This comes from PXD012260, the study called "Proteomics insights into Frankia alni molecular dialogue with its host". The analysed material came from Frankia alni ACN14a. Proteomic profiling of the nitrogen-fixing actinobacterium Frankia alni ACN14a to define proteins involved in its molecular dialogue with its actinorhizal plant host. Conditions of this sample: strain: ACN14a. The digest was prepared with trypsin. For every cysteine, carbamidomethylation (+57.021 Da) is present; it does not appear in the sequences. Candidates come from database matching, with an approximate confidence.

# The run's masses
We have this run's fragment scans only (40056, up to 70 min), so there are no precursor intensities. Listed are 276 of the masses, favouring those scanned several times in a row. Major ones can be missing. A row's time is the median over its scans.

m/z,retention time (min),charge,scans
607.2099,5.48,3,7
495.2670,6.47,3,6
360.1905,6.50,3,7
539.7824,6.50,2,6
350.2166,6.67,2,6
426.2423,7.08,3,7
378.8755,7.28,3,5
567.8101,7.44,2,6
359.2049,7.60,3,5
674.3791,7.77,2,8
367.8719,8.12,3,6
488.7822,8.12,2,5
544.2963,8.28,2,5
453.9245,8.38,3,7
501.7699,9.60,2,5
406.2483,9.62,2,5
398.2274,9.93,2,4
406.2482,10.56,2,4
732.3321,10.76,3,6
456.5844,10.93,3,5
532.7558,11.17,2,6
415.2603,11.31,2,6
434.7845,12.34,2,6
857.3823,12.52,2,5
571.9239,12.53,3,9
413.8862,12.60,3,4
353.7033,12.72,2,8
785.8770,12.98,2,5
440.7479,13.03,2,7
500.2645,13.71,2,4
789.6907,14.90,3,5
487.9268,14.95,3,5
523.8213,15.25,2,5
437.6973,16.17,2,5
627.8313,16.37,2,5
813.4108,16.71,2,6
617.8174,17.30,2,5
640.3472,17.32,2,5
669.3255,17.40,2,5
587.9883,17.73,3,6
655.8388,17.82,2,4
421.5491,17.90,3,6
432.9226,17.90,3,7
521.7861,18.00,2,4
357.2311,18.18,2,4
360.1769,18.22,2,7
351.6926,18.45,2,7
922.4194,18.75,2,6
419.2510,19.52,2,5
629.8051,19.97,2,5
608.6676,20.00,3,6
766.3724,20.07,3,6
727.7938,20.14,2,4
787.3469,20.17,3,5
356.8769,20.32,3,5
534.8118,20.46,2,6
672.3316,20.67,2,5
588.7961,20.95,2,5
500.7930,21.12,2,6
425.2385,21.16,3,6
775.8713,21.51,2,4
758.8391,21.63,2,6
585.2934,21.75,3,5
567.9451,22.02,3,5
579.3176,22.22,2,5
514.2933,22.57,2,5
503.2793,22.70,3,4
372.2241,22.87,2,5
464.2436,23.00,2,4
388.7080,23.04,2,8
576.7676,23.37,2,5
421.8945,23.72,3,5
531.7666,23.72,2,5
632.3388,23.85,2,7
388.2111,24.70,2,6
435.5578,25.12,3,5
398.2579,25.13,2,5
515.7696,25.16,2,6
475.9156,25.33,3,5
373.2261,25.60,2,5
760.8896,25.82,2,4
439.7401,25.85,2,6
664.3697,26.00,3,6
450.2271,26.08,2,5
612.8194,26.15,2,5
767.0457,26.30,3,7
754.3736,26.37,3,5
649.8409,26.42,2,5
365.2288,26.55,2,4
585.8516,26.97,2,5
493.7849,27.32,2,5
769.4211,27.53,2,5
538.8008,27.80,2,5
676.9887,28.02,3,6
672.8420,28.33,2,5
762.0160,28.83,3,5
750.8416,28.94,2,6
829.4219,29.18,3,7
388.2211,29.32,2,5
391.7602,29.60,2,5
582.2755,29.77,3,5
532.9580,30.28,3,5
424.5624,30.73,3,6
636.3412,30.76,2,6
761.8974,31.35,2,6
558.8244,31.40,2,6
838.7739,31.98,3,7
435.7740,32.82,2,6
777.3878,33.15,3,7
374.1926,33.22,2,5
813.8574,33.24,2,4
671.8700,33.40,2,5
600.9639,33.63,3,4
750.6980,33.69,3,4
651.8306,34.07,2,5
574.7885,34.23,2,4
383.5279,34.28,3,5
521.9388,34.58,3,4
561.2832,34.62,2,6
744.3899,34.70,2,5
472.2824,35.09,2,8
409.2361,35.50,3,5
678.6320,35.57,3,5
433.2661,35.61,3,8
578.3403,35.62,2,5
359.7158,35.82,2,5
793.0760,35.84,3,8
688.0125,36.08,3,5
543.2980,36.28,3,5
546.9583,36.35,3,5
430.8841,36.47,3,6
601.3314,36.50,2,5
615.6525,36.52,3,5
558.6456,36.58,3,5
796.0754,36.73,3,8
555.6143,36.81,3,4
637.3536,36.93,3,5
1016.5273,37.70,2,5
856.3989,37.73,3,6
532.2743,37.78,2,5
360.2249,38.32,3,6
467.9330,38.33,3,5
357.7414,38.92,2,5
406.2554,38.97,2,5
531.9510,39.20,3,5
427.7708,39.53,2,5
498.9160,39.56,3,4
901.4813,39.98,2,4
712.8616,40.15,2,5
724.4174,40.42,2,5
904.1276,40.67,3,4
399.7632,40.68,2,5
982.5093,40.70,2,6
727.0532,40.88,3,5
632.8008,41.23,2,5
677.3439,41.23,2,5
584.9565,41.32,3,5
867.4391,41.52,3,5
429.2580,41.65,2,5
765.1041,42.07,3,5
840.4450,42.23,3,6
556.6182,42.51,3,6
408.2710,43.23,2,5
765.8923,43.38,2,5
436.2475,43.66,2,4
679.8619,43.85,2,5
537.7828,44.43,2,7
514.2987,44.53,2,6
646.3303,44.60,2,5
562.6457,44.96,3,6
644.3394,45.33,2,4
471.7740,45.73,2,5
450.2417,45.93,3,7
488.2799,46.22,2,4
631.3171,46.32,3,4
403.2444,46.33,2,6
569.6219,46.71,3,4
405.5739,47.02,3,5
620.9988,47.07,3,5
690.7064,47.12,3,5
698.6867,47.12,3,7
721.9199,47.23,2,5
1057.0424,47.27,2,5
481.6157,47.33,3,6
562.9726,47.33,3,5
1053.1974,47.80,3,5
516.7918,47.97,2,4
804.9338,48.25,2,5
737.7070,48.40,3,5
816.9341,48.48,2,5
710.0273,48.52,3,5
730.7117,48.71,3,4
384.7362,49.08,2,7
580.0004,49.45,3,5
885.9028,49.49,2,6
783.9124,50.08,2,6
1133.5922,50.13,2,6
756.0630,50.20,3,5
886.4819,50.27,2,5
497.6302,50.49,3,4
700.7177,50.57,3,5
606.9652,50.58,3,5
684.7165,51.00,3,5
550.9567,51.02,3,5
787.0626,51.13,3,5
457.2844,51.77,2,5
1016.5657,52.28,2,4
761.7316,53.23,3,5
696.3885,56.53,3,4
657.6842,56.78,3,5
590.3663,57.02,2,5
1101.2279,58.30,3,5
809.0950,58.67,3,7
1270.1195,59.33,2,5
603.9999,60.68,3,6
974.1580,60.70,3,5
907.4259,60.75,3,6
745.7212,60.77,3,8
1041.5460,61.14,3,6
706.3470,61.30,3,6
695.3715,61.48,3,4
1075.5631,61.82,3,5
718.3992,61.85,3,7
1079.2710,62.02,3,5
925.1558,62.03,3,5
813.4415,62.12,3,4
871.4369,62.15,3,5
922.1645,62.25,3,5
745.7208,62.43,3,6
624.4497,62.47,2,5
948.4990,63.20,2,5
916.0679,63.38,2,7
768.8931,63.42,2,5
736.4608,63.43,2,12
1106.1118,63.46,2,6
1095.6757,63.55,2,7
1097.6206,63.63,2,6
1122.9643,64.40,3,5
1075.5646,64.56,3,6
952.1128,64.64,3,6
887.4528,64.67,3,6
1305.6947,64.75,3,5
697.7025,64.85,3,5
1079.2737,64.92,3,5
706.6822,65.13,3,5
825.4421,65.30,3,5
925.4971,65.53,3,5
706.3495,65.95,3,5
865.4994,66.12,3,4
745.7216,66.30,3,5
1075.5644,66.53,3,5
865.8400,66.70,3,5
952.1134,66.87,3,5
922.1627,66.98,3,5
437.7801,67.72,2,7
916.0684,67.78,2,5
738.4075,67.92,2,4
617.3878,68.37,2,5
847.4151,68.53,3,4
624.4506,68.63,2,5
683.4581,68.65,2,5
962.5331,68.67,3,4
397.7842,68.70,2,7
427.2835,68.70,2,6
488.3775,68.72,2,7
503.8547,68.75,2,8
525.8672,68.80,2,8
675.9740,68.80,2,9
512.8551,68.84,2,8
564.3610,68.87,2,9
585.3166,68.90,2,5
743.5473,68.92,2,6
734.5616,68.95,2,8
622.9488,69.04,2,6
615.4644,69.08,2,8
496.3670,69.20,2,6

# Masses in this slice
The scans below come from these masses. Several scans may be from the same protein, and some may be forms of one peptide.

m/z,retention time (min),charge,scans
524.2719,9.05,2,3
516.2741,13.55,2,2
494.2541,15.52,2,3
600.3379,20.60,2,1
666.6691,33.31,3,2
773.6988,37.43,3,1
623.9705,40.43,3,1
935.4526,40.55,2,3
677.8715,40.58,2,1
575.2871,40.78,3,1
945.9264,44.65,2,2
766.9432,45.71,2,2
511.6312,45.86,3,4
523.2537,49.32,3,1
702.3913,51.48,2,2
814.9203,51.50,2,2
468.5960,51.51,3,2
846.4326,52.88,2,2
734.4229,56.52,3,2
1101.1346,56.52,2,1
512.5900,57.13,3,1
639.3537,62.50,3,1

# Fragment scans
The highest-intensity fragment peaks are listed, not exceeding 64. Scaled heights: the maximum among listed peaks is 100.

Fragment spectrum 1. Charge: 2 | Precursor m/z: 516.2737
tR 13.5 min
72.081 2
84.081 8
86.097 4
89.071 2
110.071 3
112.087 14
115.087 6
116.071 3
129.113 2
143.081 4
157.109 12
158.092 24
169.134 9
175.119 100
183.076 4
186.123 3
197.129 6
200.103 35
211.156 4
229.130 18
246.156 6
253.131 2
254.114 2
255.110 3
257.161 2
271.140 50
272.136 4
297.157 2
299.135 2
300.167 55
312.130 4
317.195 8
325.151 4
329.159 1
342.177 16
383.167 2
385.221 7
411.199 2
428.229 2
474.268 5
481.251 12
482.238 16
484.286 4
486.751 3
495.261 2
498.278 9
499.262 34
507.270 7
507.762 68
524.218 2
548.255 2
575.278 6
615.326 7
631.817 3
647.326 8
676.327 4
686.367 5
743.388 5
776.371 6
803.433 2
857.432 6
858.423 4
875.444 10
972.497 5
Annotation: 175.119 y1 | 548.255 y5 | 647.326 y6 | 776.371 y7 | 875.444 y8 | 385.221 b3 | 484.286 b4 | 615.326 b5 | 686.367 b6 | 743.388 b7 | 857.432 b8 | 157.109 y1-H2O | 158.092 y1-NH3 | 272.136 y2-NH3 | 329.159 y3-NH3 | 858.423 y8-NH3 | 129.113 a1 | 507.270 precursor-H2O++ | 507.762 precursor-NH3++ | 72.081 imm. V | 112.087 imm. R-NH3
Sequence: RVEVMAGNR
ID confidence: 99%
Runners-up: nothing close
Source protein: Enoyl-CoA hydratase/isomerase (FRAAL1641, Q0RQ80)

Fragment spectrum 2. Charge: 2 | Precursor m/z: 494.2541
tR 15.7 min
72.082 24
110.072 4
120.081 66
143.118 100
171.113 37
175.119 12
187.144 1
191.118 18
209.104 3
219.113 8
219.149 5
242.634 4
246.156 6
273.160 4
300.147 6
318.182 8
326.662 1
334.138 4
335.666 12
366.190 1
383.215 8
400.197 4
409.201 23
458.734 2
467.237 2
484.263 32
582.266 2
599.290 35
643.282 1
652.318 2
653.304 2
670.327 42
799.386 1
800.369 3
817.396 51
Annotation: 175.119 y1 | 246.156 y2 | 383.215 y3 | 484.263 y4 | 242.634 y4++ | 599.290 y5 | 300.147 y5++ | 670.327 y6 | 335.666 y6++ | 817.396 y7 | 409.201 y7++ | 458.734 y8++ | 171.113 b2 | 318.182 b3 | 366.190 y3-NH3 | 467.237 y4-NH3 | 582.266 y5-NH3 | 652.318 y6-H2O | 653.304 y6-NH3 | 326.662 y6-H2O++ | 799.386 y7-H2O | 800.369 y7-NH3 | 400.197 y7-H2O++ | 143.118 a2 | 191.118 int FA-CO | 209.104 int HA | 219.113 int FA | 334.138 int FAD | 72.082 imm. V | 110.072 imm. H | 120.081 imm. F
Sequence: AVFADTHAR
ID confidence: 99%
Runners-up: nothing close
Source protein: Enoyl-CoA hydratase/isomerase (FRAAL1641, Q0RQ80)

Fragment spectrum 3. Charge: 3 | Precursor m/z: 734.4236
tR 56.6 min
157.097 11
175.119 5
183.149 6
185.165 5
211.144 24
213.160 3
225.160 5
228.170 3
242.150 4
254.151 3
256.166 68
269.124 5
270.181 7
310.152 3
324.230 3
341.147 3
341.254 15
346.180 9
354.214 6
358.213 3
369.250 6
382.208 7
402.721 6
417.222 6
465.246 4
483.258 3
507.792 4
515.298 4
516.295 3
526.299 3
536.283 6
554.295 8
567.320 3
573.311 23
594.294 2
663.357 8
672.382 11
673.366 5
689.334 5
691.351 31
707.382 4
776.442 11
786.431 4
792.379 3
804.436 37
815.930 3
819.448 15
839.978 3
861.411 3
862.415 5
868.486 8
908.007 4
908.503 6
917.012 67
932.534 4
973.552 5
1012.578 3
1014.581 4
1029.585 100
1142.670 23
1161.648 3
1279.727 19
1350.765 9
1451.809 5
Annotation: 175.119 y1 | 417.222 y4 | 516.295 y5 | 573.311 y6 | 672.382 y7 | 819.448 y8 | 932.534 y9 | 1029.585 y10 | 515.298 y10++ | 1142.670 y11 | 1279.727 y12 | 1350.765 y13 | 1451.809 y14 | 839.978 y17++ | 868.486 y18++ | 917.012 y19++ | 973.552 y20++ | 157.097 b2 | 256.166 b3 | 369.250 b4 | 908.007 y19-H2O++ | 908.503 y19-NH3++ | 1014.581 y21-NH3++ | 228.170 a3 | 341.254 a4 | 183.149 int LP-CO | 185.165 int VL-CO | 211.144 int LP | 213.160 int VL | 269.124 int PGGG | 270.181 int GVL | 310.152 int TAH | 324.230 int LPL | 358.213 int PLF | 382.208 int PGGGL | 483.258 int PGGGLT
Sequence: VGVLPGGGLTAHLPLFVGVGNAR
ID confidence: 99%
Runners-up: nothing close
Source protein: Enoyl-CoA hydratase/isomerase (FRAAL1641, Q0RQ80)

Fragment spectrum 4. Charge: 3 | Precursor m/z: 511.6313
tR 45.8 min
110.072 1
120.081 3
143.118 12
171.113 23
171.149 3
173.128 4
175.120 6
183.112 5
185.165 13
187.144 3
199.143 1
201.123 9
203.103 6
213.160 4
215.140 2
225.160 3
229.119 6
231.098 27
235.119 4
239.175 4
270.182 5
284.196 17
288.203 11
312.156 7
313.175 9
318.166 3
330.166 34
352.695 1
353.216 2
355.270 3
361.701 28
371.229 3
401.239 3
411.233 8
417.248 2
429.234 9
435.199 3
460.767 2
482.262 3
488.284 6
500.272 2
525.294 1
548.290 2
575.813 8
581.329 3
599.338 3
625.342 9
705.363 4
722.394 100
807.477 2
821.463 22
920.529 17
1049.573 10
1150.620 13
Annotation: 175.120 y1 | 288.203 y2 | 417.248 y3 | 488.284 y4 | 625.342 y5 | 313.175 y5++ | 722.394 y6 | 361.701 y6++ | 821.463 y7 | 411.233 y7++ | 920.529 y8 | 460.767 y8++ | 1049.573 y9 | 525.294 y9++ | 1150.620 y10 | 575.813 y10++ | 171.113 b2 | 284.196 b3 | 705.363 y6-NH3 | 352.695 y6-H2O++ | 143.118 a2 | 171.149 int VV-CO | 173.128 int VT-CO | 183.112 int VT-H2O | 185.165 int LV-CO | 199.143 int VV | 201.123 int VT | 203.103 int TE-CO | 213.160 int LV | 229.119 int EV | 231.098 int TE | 235.119 int PH | 270.182 int GLV | 312.156 int VTE-H2O | 330.166 int VTE | 371.229 int GLVT | 429.234 int VTEV | 435.199 int PHAE | 110.072 imm. H
Sequence: IGLVTEVVPHAELR
ID confidence: 99%
Runners-up: nothing close
Source protein: Enoyl-CoA hydratase/isomerase (FRAAL1641, Q0RQ80)

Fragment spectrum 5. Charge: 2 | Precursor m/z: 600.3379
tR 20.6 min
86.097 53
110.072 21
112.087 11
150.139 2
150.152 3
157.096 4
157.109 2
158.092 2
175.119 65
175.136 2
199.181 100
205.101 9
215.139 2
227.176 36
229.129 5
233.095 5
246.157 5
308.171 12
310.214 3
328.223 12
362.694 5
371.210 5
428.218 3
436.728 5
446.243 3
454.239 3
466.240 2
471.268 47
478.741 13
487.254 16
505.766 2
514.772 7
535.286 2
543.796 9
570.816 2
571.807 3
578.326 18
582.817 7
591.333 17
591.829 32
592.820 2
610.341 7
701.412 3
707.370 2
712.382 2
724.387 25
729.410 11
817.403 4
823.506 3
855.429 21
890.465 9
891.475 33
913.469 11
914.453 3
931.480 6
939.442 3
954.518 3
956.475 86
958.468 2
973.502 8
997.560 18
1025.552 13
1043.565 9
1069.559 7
Annotation: 175.119 y1 | 246.157 y2 | 471.268 y4 | 371.210 y6++ | 436.728 y7++ | 973.502 y8 | 487.254 y8++ | 543.796 y9++ | 227.176 b2 | 328.223 b3 | 729.410 b6 | 954.518 b8 | 1025.552 b9 | 157.109 y1-H2O | 158.092 y1-NH3 | 229.129 y2-NH3 | 454.239 y4-NH3 | 610.341 y5-NH3 | 724.387 y6-NH3 | 362.694 y6-NH3++ | 855.429 y7-NH3 | 428.218 y7-NH3++ | 956.475 y8-NH3 | 478.741 y8-NH3++ | 1069.559 y9-NH3 | 535.286 y9-NH3++ | 310.214 b3-H2O | 712.382 b6-NH3 | 199.181 a2 | 701.412 a6 | 997.560 a9 | 591.333 precursor-H2O++ | 591.829 precursor-NH3++ | 205.101 int TM-CO | 215.139 int IT | 233.095 int TM | 86.097 imm. L/I | 112.087 imm. R-NH3
Sequence: LITMNRPQAR
ID confidence: 99%
Runners-up: nothing close
Source protein: Enoyl-CoA hydratase/isomerase (FRAAL1641, Q0RQ80)

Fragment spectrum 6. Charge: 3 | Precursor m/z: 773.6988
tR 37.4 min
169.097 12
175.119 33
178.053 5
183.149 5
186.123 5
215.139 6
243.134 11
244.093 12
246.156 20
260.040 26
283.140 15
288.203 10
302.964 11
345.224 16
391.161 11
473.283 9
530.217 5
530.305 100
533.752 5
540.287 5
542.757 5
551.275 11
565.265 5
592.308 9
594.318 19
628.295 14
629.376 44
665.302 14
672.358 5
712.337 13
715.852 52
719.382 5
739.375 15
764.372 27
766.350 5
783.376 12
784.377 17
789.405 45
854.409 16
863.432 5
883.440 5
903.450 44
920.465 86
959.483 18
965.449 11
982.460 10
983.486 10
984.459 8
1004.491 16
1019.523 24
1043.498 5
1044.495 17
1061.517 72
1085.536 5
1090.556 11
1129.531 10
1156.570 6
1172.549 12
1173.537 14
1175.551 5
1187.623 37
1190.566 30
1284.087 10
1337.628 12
Annotation: 175.119 y1 | 246.156 y2 | 345.224 y3 | 473.283 y4 | 530.305 y5 | 629.376 y6 | 789.405 y7 | 903.450 y8 | 1004.491 y9 | 1061.517 y10 | 1190.566 y11 | 1337.628 y12 | 592.308 b5 | 739.375 b6 | 854.409 b7 | 982.460 b8 | 1129.531 b9 | 565.265 b9++ | 1043.498 y10-H2O | 1044.495 y10-NH3 | 1172.549 y11-H2O | 1173.537 y11-NH3 | 283.140 b3-H2O | 965.449 b8-NH3 | 186.123 int GK | 244.093 int DQ | 391.161 int FDQ
Sequence: DGKKYFDQFEGTNCVGQVAR
ID confidence: 99%
Runners-up: nothing close
Source protein: Enoyl-CoA hydratase/isomerase (FRAAL1641, Q0RQ80)
Probably co-isolated: GSTDPAVGVVSMSGGAR (2+, m/z 774.38): 628.295 b7 | 665.302 y7 | 764.372 y8 | 920.465 y10 | 1187.623 y13

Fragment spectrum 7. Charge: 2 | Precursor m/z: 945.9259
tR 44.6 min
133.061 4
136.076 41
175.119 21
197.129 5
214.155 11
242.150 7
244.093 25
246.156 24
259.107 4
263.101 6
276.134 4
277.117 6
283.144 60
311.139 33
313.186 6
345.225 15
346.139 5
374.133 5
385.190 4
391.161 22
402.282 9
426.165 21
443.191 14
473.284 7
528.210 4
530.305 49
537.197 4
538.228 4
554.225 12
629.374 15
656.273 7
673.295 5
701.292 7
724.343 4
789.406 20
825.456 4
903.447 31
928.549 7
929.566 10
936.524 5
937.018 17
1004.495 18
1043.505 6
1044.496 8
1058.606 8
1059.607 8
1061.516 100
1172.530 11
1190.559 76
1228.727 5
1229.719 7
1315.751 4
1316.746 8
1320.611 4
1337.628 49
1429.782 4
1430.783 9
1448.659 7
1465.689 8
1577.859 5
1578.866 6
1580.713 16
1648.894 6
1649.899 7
Against scan 6, this peptide measures about 428.24 Da lighter. Recurring here: scan 6's y5, y6, y7, y8, y9, y10, y11 and y12. Moved by the same mass: scan 6's b6 to 311.139 (b2 here), b7 to 426.165 (b3 here), b8 to 554.225 (b4 here), b9 to 701.292 (b5 here).
Annotation: 175.119 y1 | 246.156 y2 | 345.225 y3 | 473.284 y4 | 530.305 y5 | 629.374 y6 | 789.406 y7 | 903.447 y8 | 1004.495 y9 | 1061.516 y10 | 1190.559 y11 | 1337.628 y12 | 1465.689 y13 | 1580.713 y14 | 311.139 b2 | 426.165 b3 | 554.225 b4 | 701.292 b5 | 1043.505 y10-H2O | 1044.496 y10-NH3 | 1320.611 y12-NH3 | 1448.659 y13-NH3 | 724.343 y13-H2O++ | 537.197 b4-NH3 | 283.144 a2 | 673.295 a5 | 244.093 int DQ | 259.107 int FE-H2O | 263.101 int FD | 276.134 int QF | 277.117 int FE | 391.161 int FDQ | 538.228 int FDQF | 136.076 imm. Y
Sequence: YFDQFEGTNCVGQVAR
ID confidence: 99%
Runners-up: nothing close
Source protein: Enoyl-CoA hydratase/isomerase (FRAAL1641, Q0RQ80)

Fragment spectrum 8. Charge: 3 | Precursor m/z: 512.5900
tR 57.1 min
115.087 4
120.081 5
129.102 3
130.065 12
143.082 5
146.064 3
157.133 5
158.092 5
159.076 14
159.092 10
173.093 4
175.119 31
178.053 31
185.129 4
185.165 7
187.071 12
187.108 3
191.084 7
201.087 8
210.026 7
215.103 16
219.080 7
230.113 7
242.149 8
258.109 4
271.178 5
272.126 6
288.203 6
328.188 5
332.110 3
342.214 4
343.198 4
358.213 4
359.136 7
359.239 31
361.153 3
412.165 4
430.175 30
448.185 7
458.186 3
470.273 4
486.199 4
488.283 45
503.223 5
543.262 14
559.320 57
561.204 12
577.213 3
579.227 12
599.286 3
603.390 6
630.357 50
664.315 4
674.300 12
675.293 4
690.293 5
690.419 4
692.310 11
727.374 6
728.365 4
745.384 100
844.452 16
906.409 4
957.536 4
Annotation: 175.119 y1 | 288.203 y2 | 359.239 y3 | 488.283 y4 | 559.320 y5 | 630.357 y6 | 745.384 y7 | 844.452 y8 | 957.536 y9 | 219.080 b2 | 579.227 b6 | 692.310 b7 | 906.409 b9 | 158.092 y1-NH3 | 271.178 y2-NH3 | 342.214 y3-NH3 | 470.273 y4-H2O | 727.374 y7-H2O | 728.365 y7-NH3 | 332.110 b3-H2O | 674.300 b7-H2O | 191.084 a2 | 664.315 a7 | 115.087 int AA-CO | 143.082 int AA | 157.133 int AL-CO | 159.076 int TG | 173.093 int AE-CO | 185.129 int AL | 187.071 int DA | 187.108 int VD-CO | 201.087 int AE | 215.103 int VD | 230.113 int TGA | 242.149 int GAL | 258.109 int DAA | 272.126 int AAE | 328.188 int LVD | 343.198 int TGAL | 361.153 int MTGA
Sequence: MSMTGALVDAAEALR
ID confidence: 99%
Runners-up: nothing close
Source protein: Enoyl-CoA hydratase/isomerase (FRAAL1641, Q0RQ80)

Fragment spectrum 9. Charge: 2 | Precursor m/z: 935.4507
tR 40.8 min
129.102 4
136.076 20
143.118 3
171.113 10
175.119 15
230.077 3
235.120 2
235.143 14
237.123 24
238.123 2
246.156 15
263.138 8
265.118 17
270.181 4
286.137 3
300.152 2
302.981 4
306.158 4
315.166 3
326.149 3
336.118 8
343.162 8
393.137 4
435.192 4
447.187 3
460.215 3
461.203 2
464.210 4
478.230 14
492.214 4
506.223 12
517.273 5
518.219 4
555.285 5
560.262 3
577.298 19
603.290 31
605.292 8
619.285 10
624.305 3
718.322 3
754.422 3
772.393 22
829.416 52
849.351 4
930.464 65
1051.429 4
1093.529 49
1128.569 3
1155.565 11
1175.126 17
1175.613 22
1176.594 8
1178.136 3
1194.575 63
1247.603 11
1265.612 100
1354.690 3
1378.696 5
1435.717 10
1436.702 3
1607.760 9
Annotation: 175.119 y1 | 246.156 y2 | 517.273 y5 | 772.393 y8 | 829.416 y9 | 930.464 y10 | 1093.529 y11 | 1194.575 y12 | 1265.612 y13 | 1378.696 y14 | 1435.717 y15 | 1607.760 y17 | 263.138 b2 | 435.192 b4 | 492.214 b5 | 605.292 b6 | 1247.603 y13-H2O | 624.305 y13-H2O++ | 235.143 a2 | 464.210 a5 | 577.298 a6 | 143.118 int GI-CO | 171.113 int GI | 230.077 int GDG | 237.123 int TY-CO | 265.118 int TY | 286.137 int DGI | 336.118 int YGD | 343.162 int GDGI | 136.076 imm. Y
Sequence: VYGDGIATYTGPASAAEAR
ID confidence: 99%
Runners-up: nothing close
Source protein: Enoyl-CoA hydratase/isomerase (FRAAL1641, Q0RQ80)

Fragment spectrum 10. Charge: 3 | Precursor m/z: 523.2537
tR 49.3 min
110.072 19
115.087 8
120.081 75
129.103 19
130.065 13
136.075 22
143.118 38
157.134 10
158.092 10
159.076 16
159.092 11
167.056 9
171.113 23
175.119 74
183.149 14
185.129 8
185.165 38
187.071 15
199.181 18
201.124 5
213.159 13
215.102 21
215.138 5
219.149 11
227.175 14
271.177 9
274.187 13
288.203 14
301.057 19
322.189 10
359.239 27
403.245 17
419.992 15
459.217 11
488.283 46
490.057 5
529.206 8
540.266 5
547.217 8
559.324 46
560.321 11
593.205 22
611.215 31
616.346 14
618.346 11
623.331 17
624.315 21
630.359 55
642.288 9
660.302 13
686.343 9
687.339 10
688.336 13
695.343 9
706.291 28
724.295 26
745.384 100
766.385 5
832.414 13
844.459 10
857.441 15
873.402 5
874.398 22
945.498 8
Against scan 8, the neutral mass is about 31.99 Da heavier. Shared peaks include that scan's y1, y2, y3, y4, y5, y6, y7 and y8. Shifted by that mass: scan 8's b6 to 611.215, b7 to 724.295.
Annotation: 175.119 y1 | 288.203 y2 | 359.239 y3 | 488.283 y4 | 559.324 y5 | 630.359 y6 | 745.384 y7 | 844.459 y8 | 611.215 b6 | 724.295 b7 | 158.092 y1-NH3 | 271.177 y2-NH3 | 547.217 b6-CH4SO | 593.205 b6-H2O | 660.302 b7-CH4SO | 706.291 b7-H2O | 874.398 b9-CH4SO | 157.134 int AL-CO | 159.076 int TG | 185.129 int AL | 185.165 int LV-CO | 187.071 int DA | 213.159 int LV | 215.102 int VD
Sequence: M(ox)SM(ox)TGALVDAAEALR
ID confidence: 99%
Runners-up: nothing close
Source protein: Enoyl-CoA hydratase/isomerase (FRAAL1641, Q0RQ80)

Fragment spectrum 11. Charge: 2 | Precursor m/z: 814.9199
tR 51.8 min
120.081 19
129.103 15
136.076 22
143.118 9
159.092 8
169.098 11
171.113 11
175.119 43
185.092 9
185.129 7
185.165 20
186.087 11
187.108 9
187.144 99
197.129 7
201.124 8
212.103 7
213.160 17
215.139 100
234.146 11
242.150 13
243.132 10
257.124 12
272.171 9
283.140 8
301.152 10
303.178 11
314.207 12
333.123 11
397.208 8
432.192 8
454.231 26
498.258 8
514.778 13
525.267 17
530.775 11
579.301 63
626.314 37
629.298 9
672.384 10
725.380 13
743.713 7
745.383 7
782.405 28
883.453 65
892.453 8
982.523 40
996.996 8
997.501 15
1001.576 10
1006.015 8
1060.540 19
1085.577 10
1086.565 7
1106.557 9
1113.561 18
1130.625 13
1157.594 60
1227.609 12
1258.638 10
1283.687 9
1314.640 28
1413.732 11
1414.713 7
Annotation: 175.119 y1 | 303.178 y2 | 745.383 y6 | 892.453 y7 | 1060.540 y9 | 530.775 y9++ | 1157.594 y10 | 579.301 y10++ | 1258.638 y11 | 242.150 b3 | 454.231 b5-H2O | 120.081 imm. F
Sequence: GAIETPPAFAEIEQR
ID confidence: 98%
Runners-up: nothing close
Source protein: Enoyl-CoA hydratase/isomerase (FRAAL1641, Q0RQ80)
Probably co-isolated: TLVSNMVTGVTAGYSK (2+, m/z 814.42): 215.139 b2 | 234.146 y2 | 314.207 b3 | 397.208 y3 | 525.267 y5 | 626.314 y6 | 725.380 y7 | 782.405 y8 | 883.453 y9 | 982.523 y10 | 1113.561 y11 | 1227.609 y12 | 1314.640 y13

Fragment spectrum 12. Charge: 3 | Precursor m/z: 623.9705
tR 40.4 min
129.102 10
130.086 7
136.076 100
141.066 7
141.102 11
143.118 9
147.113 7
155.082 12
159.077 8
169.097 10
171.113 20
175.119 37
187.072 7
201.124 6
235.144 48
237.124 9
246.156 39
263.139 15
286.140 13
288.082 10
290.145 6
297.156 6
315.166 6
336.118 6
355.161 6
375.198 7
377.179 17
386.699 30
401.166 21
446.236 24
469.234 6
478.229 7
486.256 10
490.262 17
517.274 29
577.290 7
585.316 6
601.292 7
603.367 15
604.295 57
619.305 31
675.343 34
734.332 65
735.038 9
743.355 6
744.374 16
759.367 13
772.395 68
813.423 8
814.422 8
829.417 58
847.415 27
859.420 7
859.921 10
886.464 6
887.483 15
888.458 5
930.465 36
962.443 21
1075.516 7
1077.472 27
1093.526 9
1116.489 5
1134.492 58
Same neutral mass as scan 9, in a different charge state and at about the same time. Shared peaks include scan 9's b2, y1, y2, y5, y8, y9, y10 and y11.
Annotation: 175.119 y1 | 246.156 y2 | 375.198 y3 | 446.236 y4 | 517.274 y5 | 675.343 y7 | 772.395 y8 | 386.699 y8++ | 829.417 y9 | 930.465 y10 | 1093.526 y11 | 263.139 b2 | 1075.516 y11-H2O | 759.367 b8-H2O | 235.144 a2 | 141.066 int TG-H2O | 141.102 int PA-CO | 143.118 int GI-CO | 155.082 int GP | 159.077 int TG | 169.097 int PA | 171.113 int GI | 286.140 int DGI | 336.118 int YGD | 136.076 imm. Y
Sequence: VYGDGIATYTGPASAAEAR
ID confidence: 99%
Runners-up: nothing close
Source protein: Enoyl-CoA hydratase/isomerase (FRAAL1641, Q0RQ80)

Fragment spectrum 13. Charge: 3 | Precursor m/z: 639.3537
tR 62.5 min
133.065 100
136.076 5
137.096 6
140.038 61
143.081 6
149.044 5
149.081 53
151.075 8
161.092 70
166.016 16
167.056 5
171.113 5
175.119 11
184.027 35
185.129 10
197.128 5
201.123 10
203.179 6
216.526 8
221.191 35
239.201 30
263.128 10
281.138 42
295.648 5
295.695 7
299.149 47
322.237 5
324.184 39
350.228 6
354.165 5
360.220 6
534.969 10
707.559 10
Annotation: no assignments
Sequence: not identified

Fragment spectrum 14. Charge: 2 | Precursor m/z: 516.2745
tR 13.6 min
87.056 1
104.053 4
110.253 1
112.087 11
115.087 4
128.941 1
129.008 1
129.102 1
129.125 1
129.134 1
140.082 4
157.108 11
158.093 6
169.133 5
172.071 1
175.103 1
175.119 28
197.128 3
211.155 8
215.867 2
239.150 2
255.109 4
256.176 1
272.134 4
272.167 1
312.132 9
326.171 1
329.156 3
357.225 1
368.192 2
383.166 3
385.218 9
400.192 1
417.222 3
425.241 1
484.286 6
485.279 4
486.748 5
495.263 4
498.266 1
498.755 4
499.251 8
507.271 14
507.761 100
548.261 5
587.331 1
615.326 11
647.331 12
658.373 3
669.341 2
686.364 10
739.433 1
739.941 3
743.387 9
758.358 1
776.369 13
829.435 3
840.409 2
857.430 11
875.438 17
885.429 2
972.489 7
Same precursor as scan 1 and at about the same time. The peaks in common include scan 1's b6, b7, b8, y1, y5, y6, y7 and y8.
Annotation: 175.119 y1 | 417.222 y4 | 548.261 y5 | 647.331 y6 | 776.369 y7 | 875.438 y8 | 256.176 b2 | 385.218 b3 | 484.286 b4 | 615.326 b5 | 686.364 b6 | 743.387 b7 | 857.430 b8 | 157.108 y1-H2O | 158.093 y1-NH3 | 272.134 y2-NH3 | 329.156 y3-NH3 | 400.192 y4-NH3 | 758.358 y7-H2O | 239.150 b2-NH3 | 368.192 b3-NH3 | 669.341 b6-NH3 | 840.409 b8-NH3 | 357.225 a3 | 587.331 a5 | 658.373 a6 | 829.435 a8 | 507.271 precursor-H2O++ | 507.761 precursor-NH3++ | 172.071 int GN | 87.056 imm. N | 104.053 imm. M | 112.087 imm. R-NH3
Sequence: RVEVMAGNR
ID confidence: 99%
Runners-up: nothing close
Source protein: Enoyl-CoA hydratase/isomerase (FRAAL1641, Q0RQ80)

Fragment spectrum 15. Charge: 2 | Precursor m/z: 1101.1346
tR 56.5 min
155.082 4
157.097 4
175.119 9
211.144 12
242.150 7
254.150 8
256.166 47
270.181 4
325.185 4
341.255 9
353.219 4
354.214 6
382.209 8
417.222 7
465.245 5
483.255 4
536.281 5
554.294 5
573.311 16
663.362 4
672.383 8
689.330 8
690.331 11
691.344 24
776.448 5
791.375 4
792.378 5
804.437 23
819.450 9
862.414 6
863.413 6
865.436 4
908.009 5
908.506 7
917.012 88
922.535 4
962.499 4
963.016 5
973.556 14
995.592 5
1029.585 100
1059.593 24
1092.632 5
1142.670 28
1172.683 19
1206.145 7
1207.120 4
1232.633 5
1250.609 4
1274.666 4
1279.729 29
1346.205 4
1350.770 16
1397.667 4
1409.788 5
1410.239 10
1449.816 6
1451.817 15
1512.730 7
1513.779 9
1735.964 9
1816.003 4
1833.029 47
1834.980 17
The same neutral mass as scan 3, in a different charge state and at about the same time. The peaks in common include that scan's y8, y10, y11, y12, y13, y14, y19++ and y20++.
Annotation: 175.119 y1 | 417.222 y4 | 573.311 y6 | 672.383 y7 | 819.450 y8 | 1029.585 y10 | 1142.670 y11 | 1279.729 y12 | 1350.770 y13 | 1451.817 y14 | 1735.964 y18 | 1833.029 y19 | 917.012 y19++ | 973.556 y20++ | 157.097 b2 | 256.166 b3 | 922.535 b11 | 1059.593 b12 | 1172.683 b13 | 1816.003 y19-NH3 | 908.009 y19-H2O++ | 908.506 y19-NH3++ | 155.082 int PG | 211.144 int LP | 270.181 int GVL | 325.185 int LPGG | 382.209 int PGGGL | 483.255 int PGGGLT
Sequence: VGVLPGGGLTAHLPLFVGVGNAR
ID confidence: 99%
Runners-up: nothing close
Source protein: Enoyl-CoA hydratase/isomerase (FRAAL1641, Q0RQ80)

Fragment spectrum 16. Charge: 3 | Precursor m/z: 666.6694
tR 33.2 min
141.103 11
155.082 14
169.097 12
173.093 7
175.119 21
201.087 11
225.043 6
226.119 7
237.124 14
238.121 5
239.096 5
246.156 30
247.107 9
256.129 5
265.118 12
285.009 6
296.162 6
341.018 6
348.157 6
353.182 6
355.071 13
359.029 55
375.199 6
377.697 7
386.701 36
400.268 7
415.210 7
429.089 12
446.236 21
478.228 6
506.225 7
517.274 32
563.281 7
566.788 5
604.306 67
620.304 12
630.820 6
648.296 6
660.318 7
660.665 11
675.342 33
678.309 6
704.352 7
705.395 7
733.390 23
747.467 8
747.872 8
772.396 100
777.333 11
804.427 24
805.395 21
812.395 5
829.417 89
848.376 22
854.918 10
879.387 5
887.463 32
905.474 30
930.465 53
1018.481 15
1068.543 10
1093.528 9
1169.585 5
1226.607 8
Relative to scan 12, this peptide measures about 128.10 Da heavier. Recurring here: that scan's y4, y5, y7, y8, y8++, y9, y10 and y11.
Annotation: 175.119 y1 | 246.156 y2 | 375.199 y3 | 446.236 y4 | 517.274 y5 | 604.306 y6 | 675.342 y7 | 772.396 y8 | 386.701 y8++ | 829.417 y9 | 415.210 y9++ | 930.465 y10 | 1093.528 y11 | 563.281 b5 | 620.304 b6 | 733.390 b7 | 804.427 b8 | 905.474 b9 | 1068.543 b10 | 1169.585 b11 | 1226.607 b12 | 377.697 y8-H2O++ | 887.463 b9-H2O | 705.395 a7 | 660.665 precursor-H2O+++ | 141.103 int PA-CO | 155.082 int GP | 169.097 int PA | 173.093 int AT | 201.087 int AE | 226.119 int GPA | 237.124 int TY-CO | 238.121 int TGP-H2O | 247.107 int TY-H2O | 256.129 int TGP | 265.118 int TY
Sequence: KVYGDGIATYTGPASAAEAR
ID confidence: 99%
Runners-up: nothing close
Source protein: Enoyl-CoA hydratase/isomerase (FRAAL1641, Q0RQ80)

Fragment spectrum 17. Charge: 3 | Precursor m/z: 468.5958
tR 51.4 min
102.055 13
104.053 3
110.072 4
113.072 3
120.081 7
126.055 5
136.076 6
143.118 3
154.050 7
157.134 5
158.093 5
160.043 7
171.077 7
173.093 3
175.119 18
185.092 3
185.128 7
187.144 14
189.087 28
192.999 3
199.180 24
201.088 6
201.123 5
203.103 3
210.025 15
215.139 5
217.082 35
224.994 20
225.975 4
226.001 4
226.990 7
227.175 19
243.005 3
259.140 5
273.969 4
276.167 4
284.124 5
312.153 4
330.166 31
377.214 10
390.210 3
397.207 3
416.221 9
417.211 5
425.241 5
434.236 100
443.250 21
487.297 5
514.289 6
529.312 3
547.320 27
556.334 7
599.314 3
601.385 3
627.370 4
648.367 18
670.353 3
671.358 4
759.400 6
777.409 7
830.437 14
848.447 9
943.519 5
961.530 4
Annotation: 175.119 y1 | 276.167 y2 | 377.214 y3 | 434.236 y4 | 547.320 y5 | 648.367 y6 | 777.409 y7 | 848.447 y8 | 961.530 y9 | 217.082 b2 | 330.166 b3 | 443.250 b4 | 556.334 b5 | 627.370 b6 | 158.093 y1-NH3 | 259.140 y2-NH3 | 416.221 y4-H2O | 417.211 y4-NH3 | 529.312 y5-H2O | 759.400 y7-H2O | 830.437 y8-H2O | 943.519 y9-H2O | 312.153 b3-H2O | 425.241 b4-H2O | 189.087 a2 | 157.134 int IA-CO | 173.093 int AE-CO | 185.092 int TT-H2O | 185.128 int IA | 187.144 int TL-CO | 199.180 int IL-CO | 201.088 int AE | 203.103 int TT | 215.139 int TL | 227.175 int IL | 102.055 imm. E
Sequence: SEILIAETLGTTR
ID confidence: 99%
Runners-up: nothing close
Source protein: Enoyl-CoA hydratase/isomerase (FRAAL1641, Q0RQ80)

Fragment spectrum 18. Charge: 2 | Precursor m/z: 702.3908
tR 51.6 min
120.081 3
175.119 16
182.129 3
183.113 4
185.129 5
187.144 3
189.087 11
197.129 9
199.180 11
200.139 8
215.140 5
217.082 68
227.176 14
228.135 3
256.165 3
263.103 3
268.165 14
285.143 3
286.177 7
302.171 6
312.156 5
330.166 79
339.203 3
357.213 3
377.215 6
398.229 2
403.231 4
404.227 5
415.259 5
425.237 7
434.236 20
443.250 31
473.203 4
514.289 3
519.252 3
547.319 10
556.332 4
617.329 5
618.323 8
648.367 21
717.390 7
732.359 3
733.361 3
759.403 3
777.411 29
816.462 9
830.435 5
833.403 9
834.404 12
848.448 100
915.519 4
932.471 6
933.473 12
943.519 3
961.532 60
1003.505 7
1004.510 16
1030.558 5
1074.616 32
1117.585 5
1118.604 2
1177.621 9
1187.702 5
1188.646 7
Same neutral mass as scan 17, in a different charge state and at about the same time. Shared peaks include scan 17's y1, y3, y4, y5, y6, y7, y8 and y9.
Annotation: 175.119 y1 | 377.215 y3 | 434.236 y4 | 547.319 y5 | 648.367 y6 | 777.411 y7 | 848.448 y8 | 961.532 y9 | 1074.616 y10 | 1187.702 y11 | 217.082 b2 | 330.166 b3 | 443.250 b4 | 556.332 b5 | 759.403 y7-H2O | 830.435 y8-H2O | 943.519 y9-H2O | 312.156 b3-H2O | 425.237 b4-H2O | 189.087 a2 | 302.171 a3 | 185.129 int IA | 187.144 int TL-CO | 197.129 int TL-H2O | 199.180 int IL-CO | 215.140 int TL | 227.176 int IL
Sequence: SEILIAETLGTTR
ID confidence: 99%
Runners-up: nothing close
Source protein: Enoyl-CoA hydratase/isomerase (FRAAL1641, Q0RQ80)

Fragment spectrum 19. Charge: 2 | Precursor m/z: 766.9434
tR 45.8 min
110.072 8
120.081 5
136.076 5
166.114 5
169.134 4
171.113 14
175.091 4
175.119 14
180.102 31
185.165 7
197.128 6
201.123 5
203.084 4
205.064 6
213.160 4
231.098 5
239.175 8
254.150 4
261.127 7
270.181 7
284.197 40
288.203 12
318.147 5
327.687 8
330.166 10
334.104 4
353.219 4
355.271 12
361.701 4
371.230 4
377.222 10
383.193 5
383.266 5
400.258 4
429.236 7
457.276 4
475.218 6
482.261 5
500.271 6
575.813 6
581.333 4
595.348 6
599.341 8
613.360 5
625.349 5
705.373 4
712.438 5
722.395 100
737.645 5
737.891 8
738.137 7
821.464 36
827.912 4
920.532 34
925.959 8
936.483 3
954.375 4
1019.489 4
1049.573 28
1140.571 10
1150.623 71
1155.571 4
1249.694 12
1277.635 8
The same neutral mass as scan 4, at another charge and at about the same time. The peaks in common include that scan's y2, y5, y6, y7, y8, y9, y10 and y10++.
Annotation: 175.119 y1 | 288.203 y2 | 625.349 y5 | 722.395 y6 | 821.464 y7 | 920.532 y8 | 1049.573 y9 | 1150.623 y10 | 575.813 y10++ | 1249.694 y11 | 171.113 b2 | 284.197 b3 | 383.266 b4 | 613.360 b6 | 705.373 y6-NH3 | 595.348 b6-H2O | 355.271 a4 | 169.134 int VP-CO | 185.165 int LV-CO | 197.128 int VP | 201.123 int VT | 213.160 int LV | 231.098 int TE | 270.181 int GLV | 330.166 int VTE | 371.230 int GLVT | 429.236 int VTEV | 110.072 imm. H
Sequence: IGLVTEVVPHAELR
ID confidence: 99%
Runners-up: nothing close
Source protein: Enoyl-CoA hydratase/isomerase (FRAAL1641, Q0RQ80)

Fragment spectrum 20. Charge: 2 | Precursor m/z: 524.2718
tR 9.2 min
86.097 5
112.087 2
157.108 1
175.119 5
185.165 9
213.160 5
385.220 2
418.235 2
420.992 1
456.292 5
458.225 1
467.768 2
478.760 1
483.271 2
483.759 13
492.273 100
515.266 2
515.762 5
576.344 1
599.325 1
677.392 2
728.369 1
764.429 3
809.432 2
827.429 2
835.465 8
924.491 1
Annotation: 175.119 y1 | 385.220 b3 | 157.108 y1-H2O | 599.325 y6-CH4SO | 728.369 y7-CH4SO | 809.432 b8-CH4SO | 492.273 precursor-CH4SO++ | 515.266 precursor-H2O++ | 515.762 precursor-NH3++ | 112.087 imm. R-NH3
Sequence: RVEVM(ox)AGNR
ID confidence: 90%
Runners-up: nothing close
Source protein: Enoyl-CoA hydratase/isomerase (FRAAL1641, Q0RQ80)

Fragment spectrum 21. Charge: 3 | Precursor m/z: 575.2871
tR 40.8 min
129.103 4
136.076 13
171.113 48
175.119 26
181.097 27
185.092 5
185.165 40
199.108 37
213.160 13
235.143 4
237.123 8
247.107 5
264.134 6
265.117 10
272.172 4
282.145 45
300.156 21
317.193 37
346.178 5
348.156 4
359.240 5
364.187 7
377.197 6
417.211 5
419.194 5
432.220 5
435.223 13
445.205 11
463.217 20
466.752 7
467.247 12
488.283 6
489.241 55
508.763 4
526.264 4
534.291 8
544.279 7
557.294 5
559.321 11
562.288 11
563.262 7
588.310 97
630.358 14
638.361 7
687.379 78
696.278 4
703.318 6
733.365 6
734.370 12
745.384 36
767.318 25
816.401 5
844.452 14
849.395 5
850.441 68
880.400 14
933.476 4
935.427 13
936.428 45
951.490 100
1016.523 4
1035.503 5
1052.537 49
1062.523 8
Against scan 10, the neutral mass is about 156.10 Da heavier. Shared peaks include that scan's y1, y3, y4, y5, y6, y7 and y8. Moved by the same mass: that scan's b6 to 767.318 (b7 here), b7 to 880.400 (b8 here).
Annotation: 175.119 y1 | 359.240 y3 | 488.283 y4 | 559.321 y5 | 630.358 y6 | 745.384 y7 | 844.452 y8 | 696.278 b6 | 767.318 b7 | 880.400 b8 | 364.187 y7-H2O++ | 534.291 y11-H2O++ | 703.318 b7-CH4SO | 816.401 b8-CH4SO
Sequence: RM(ox)SM(ox)TGALVDAAEALR
ID confidence: 90%
Runners-up: nothing close
Source protein: Enoyl-CoA hydratase/isomerase (FRAAL1641, Q0RQ80)
Probably co-isolated: LVSDGLADAMR (2+, m/z 574.29): 213.160 b2 | 377.197 y3 | 563.262 y5 | 733.365 y7 | 935.427 y9

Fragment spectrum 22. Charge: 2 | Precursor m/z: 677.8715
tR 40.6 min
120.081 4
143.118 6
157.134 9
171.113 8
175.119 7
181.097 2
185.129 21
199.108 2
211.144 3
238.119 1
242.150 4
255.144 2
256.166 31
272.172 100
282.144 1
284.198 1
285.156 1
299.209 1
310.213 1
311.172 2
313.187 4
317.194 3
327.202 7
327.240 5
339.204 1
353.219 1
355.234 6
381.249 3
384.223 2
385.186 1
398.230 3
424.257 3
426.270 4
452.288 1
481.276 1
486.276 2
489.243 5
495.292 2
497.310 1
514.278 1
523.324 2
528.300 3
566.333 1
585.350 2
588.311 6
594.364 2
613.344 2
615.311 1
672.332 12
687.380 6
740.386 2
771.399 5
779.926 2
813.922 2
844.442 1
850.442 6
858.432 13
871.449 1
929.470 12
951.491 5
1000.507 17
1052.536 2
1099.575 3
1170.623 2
Annotation: 175.119 y1 | 272.172 y2 | 615.311 y5 | 672.332 y6 | 771.399 y7 | 858.432 y8 | 929.470 y9 | 1000.507 y10 | 1099.575 y11 | 1170.623 y12 | 185.129 b2 | 256.166 b3 | 355.234 b4 | 426.270 b5 | 497.310 b6 | 255.144 y2-NH3 | 566.333 b7-H2O | 157.134 a2 | 327.240 a4 | 143.118 int AV-CO | 171.113 int AV | 242.150 int AVA | 284.198 int LAV | 313.187 int AVAA
Sequence: ALAVAASVGEVDPR
ID confidence: 99%
Runners-up: nothing close
Source protein: Enoyl-CoA hydratase/isomerase (FRAAL1641, Q0RQ80)
Probably co-isolated: FGPTTYVVGDAAR (2+, m/z 677.34): 317.194 y3 | 489.243 y5 | 588.311 y6 | 687.380 y7 | 850.442 y8 | 951.491 y9 | 1052.536 y10

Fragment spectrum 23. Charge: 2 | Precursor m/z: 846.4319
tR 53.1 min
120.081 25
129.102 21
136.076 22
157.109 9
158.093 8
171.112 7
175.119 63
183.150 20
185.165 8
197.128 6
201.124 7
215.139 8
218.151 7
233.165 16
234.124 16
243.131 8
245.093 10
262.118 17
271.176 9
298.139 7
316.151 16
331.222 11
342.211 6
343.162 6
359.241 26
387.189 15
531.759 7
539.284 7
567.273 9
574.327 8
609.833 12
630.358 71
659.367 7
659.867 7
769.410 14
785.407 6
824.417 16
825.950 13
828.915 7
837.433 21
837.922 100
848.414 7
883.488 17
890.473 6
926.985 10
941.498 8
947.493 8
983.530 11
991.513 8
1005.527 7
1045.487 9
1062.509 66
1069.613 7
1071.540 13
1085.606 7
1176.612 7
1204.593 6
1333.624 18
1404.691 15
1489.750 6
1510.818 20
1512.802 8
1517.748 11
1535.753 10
Against scan 21, the neutral mass is about 31.99 Da lighter. The peaks in common include that scan's y1, y3 and y6. Shifted by that mass: that scan's b8 to 848.414.
Annotation: 175.119 y1 | 359.241 y3 | 630.358 y6 | 1085.606 y11 | 1535.753 y15 | 848.414 b8 | 947.493 b9 | 1062.509 b10 | 531.759 b10++ | 567.273 b11++ | 1204.593 b12 | 1333.624 b13 | 1517.748 b15 | 157.109 y1-H2O | 158.093 y1-NH3 | 271.176 y2-NH3 | 342.211 y3-NH3 | 1045.487 b10-NH3 | 1489.750 a15 | 837.433 precursor-H2O++ | 837.922 precursor-NH3++ | 343.162 int AAEA
Sequence: RMSMTGALVDAAEALR
ID confidence: 99%
Runners-up: nothing close
Source protein: Enoyl-CoA hydratase/isomerase (FRAAL1641, Q0RQ80)

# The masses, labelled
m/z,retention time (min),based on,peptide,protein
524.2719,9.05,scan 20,RVEVM(ox)AGNR,Enoyl-CoA hydratase/isomerase (Q0RQ80)
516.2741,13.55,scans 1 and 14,RVEVMAGNR,Enoyl-CoA hydratase/isomerase (Q0RQ80)
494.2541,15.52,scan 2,AVFADTHAR,Enoyl-CoA hydratase/isomerase (Q0RQ80)
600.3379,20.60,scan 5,LITMNRPQAR,Enoyl-CoA hydratase/isomerase (Q0RQ80)
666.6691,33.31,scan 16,KVYGDGIATYTGPASAAEAR,Enoyl-CoA hydratase/isomerase (Q0RQ80)
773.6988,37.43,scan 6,DGKKYFDQFEGTNCVGQVAR,Enoyl-CoA hydratase/isomerase (Q0RQ80)
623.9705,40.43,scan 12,VYGDGIATYTGPASAAEAR,Enoyl-CoA hydratase/isomerase (Q0RQ80)
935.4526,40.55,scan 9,VYGDGIATYTGPASAAEAR,Enoyl-CoA hydratase/isomerase (Q0RQ80)
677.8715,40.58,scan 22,ALAVAASVGEVDPR,Enoyl-CoA hydratase/isomerase (Q0RQ80)
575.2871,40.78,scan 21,RM(ox)SM(ox)TGALVDAAEALR,Enoyl-CoA hydratase/isomerase (Q0RQ80)
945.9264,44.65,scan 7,YFDQFEGTNCVGQVAR,Enoyl-CoA hydratase/isomerase (Q0RQ80)
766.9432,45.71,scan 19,IGLVTEVVPHAELR,Enoyl-CoA hydratase/isomerase (Q0RQ80)
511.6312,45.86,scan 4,IGLVTEVVPHAELR,Enoyl-CoA hydratase/isomerase (Q0RQ80)
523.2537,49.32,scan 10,M(ox)SM(ox)TGALVDAAEALR,Enoyl-CoA hydratase/isomerase (Q0RQ80)
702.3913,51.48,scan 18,SEILIAETLGTTR,Enoyl-CoA hydratase/isomerase (Q0RQ80)
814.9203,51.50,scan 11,GAIETPPAFAEIEQR,Enoyl-CoA hydratase/isomerase (Q0RQ80)
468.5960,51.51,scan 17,SEILIAETLGTTR,Enoyl-CoA hydratase/isomerase (Q0RQ80)
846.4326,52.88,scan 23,RMSMTGALVDAAEALR,Enoyl-CoA hydratase/isomerase (Q0RQ80)
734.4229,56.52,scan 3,VGVLPGGGLTAHLPLFVGVGNAR,Enoyl-CoA hydratase/isomerase (Q0RQ80)
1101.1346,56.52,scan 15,VGVLPGGGLTAHLPLFVGVGNAR,Enoyl-CoA hydratase/isomerase (Q0RQ80)
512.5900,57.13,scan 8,MSMTGALVDAAEALR,Enoyl-CoA hydratase/isomerase (Q0RQ80)
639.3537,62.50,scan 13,unlabelled,-

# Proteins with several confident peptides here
- Scans 1, 2, 3, 4, 5, 6, 7, 8, 9, 10, 11, 12, 14, 15, 16, 17, 18, 19, 20, 21, 22 and 23: 14 peptides of Enoyl-CoA hydratase/isomerase (FRAAL1641, Q0RQ80). These scans cover residues 17-39, 87-106, 139-200, 203-216 and 223-266 of its 274 residues.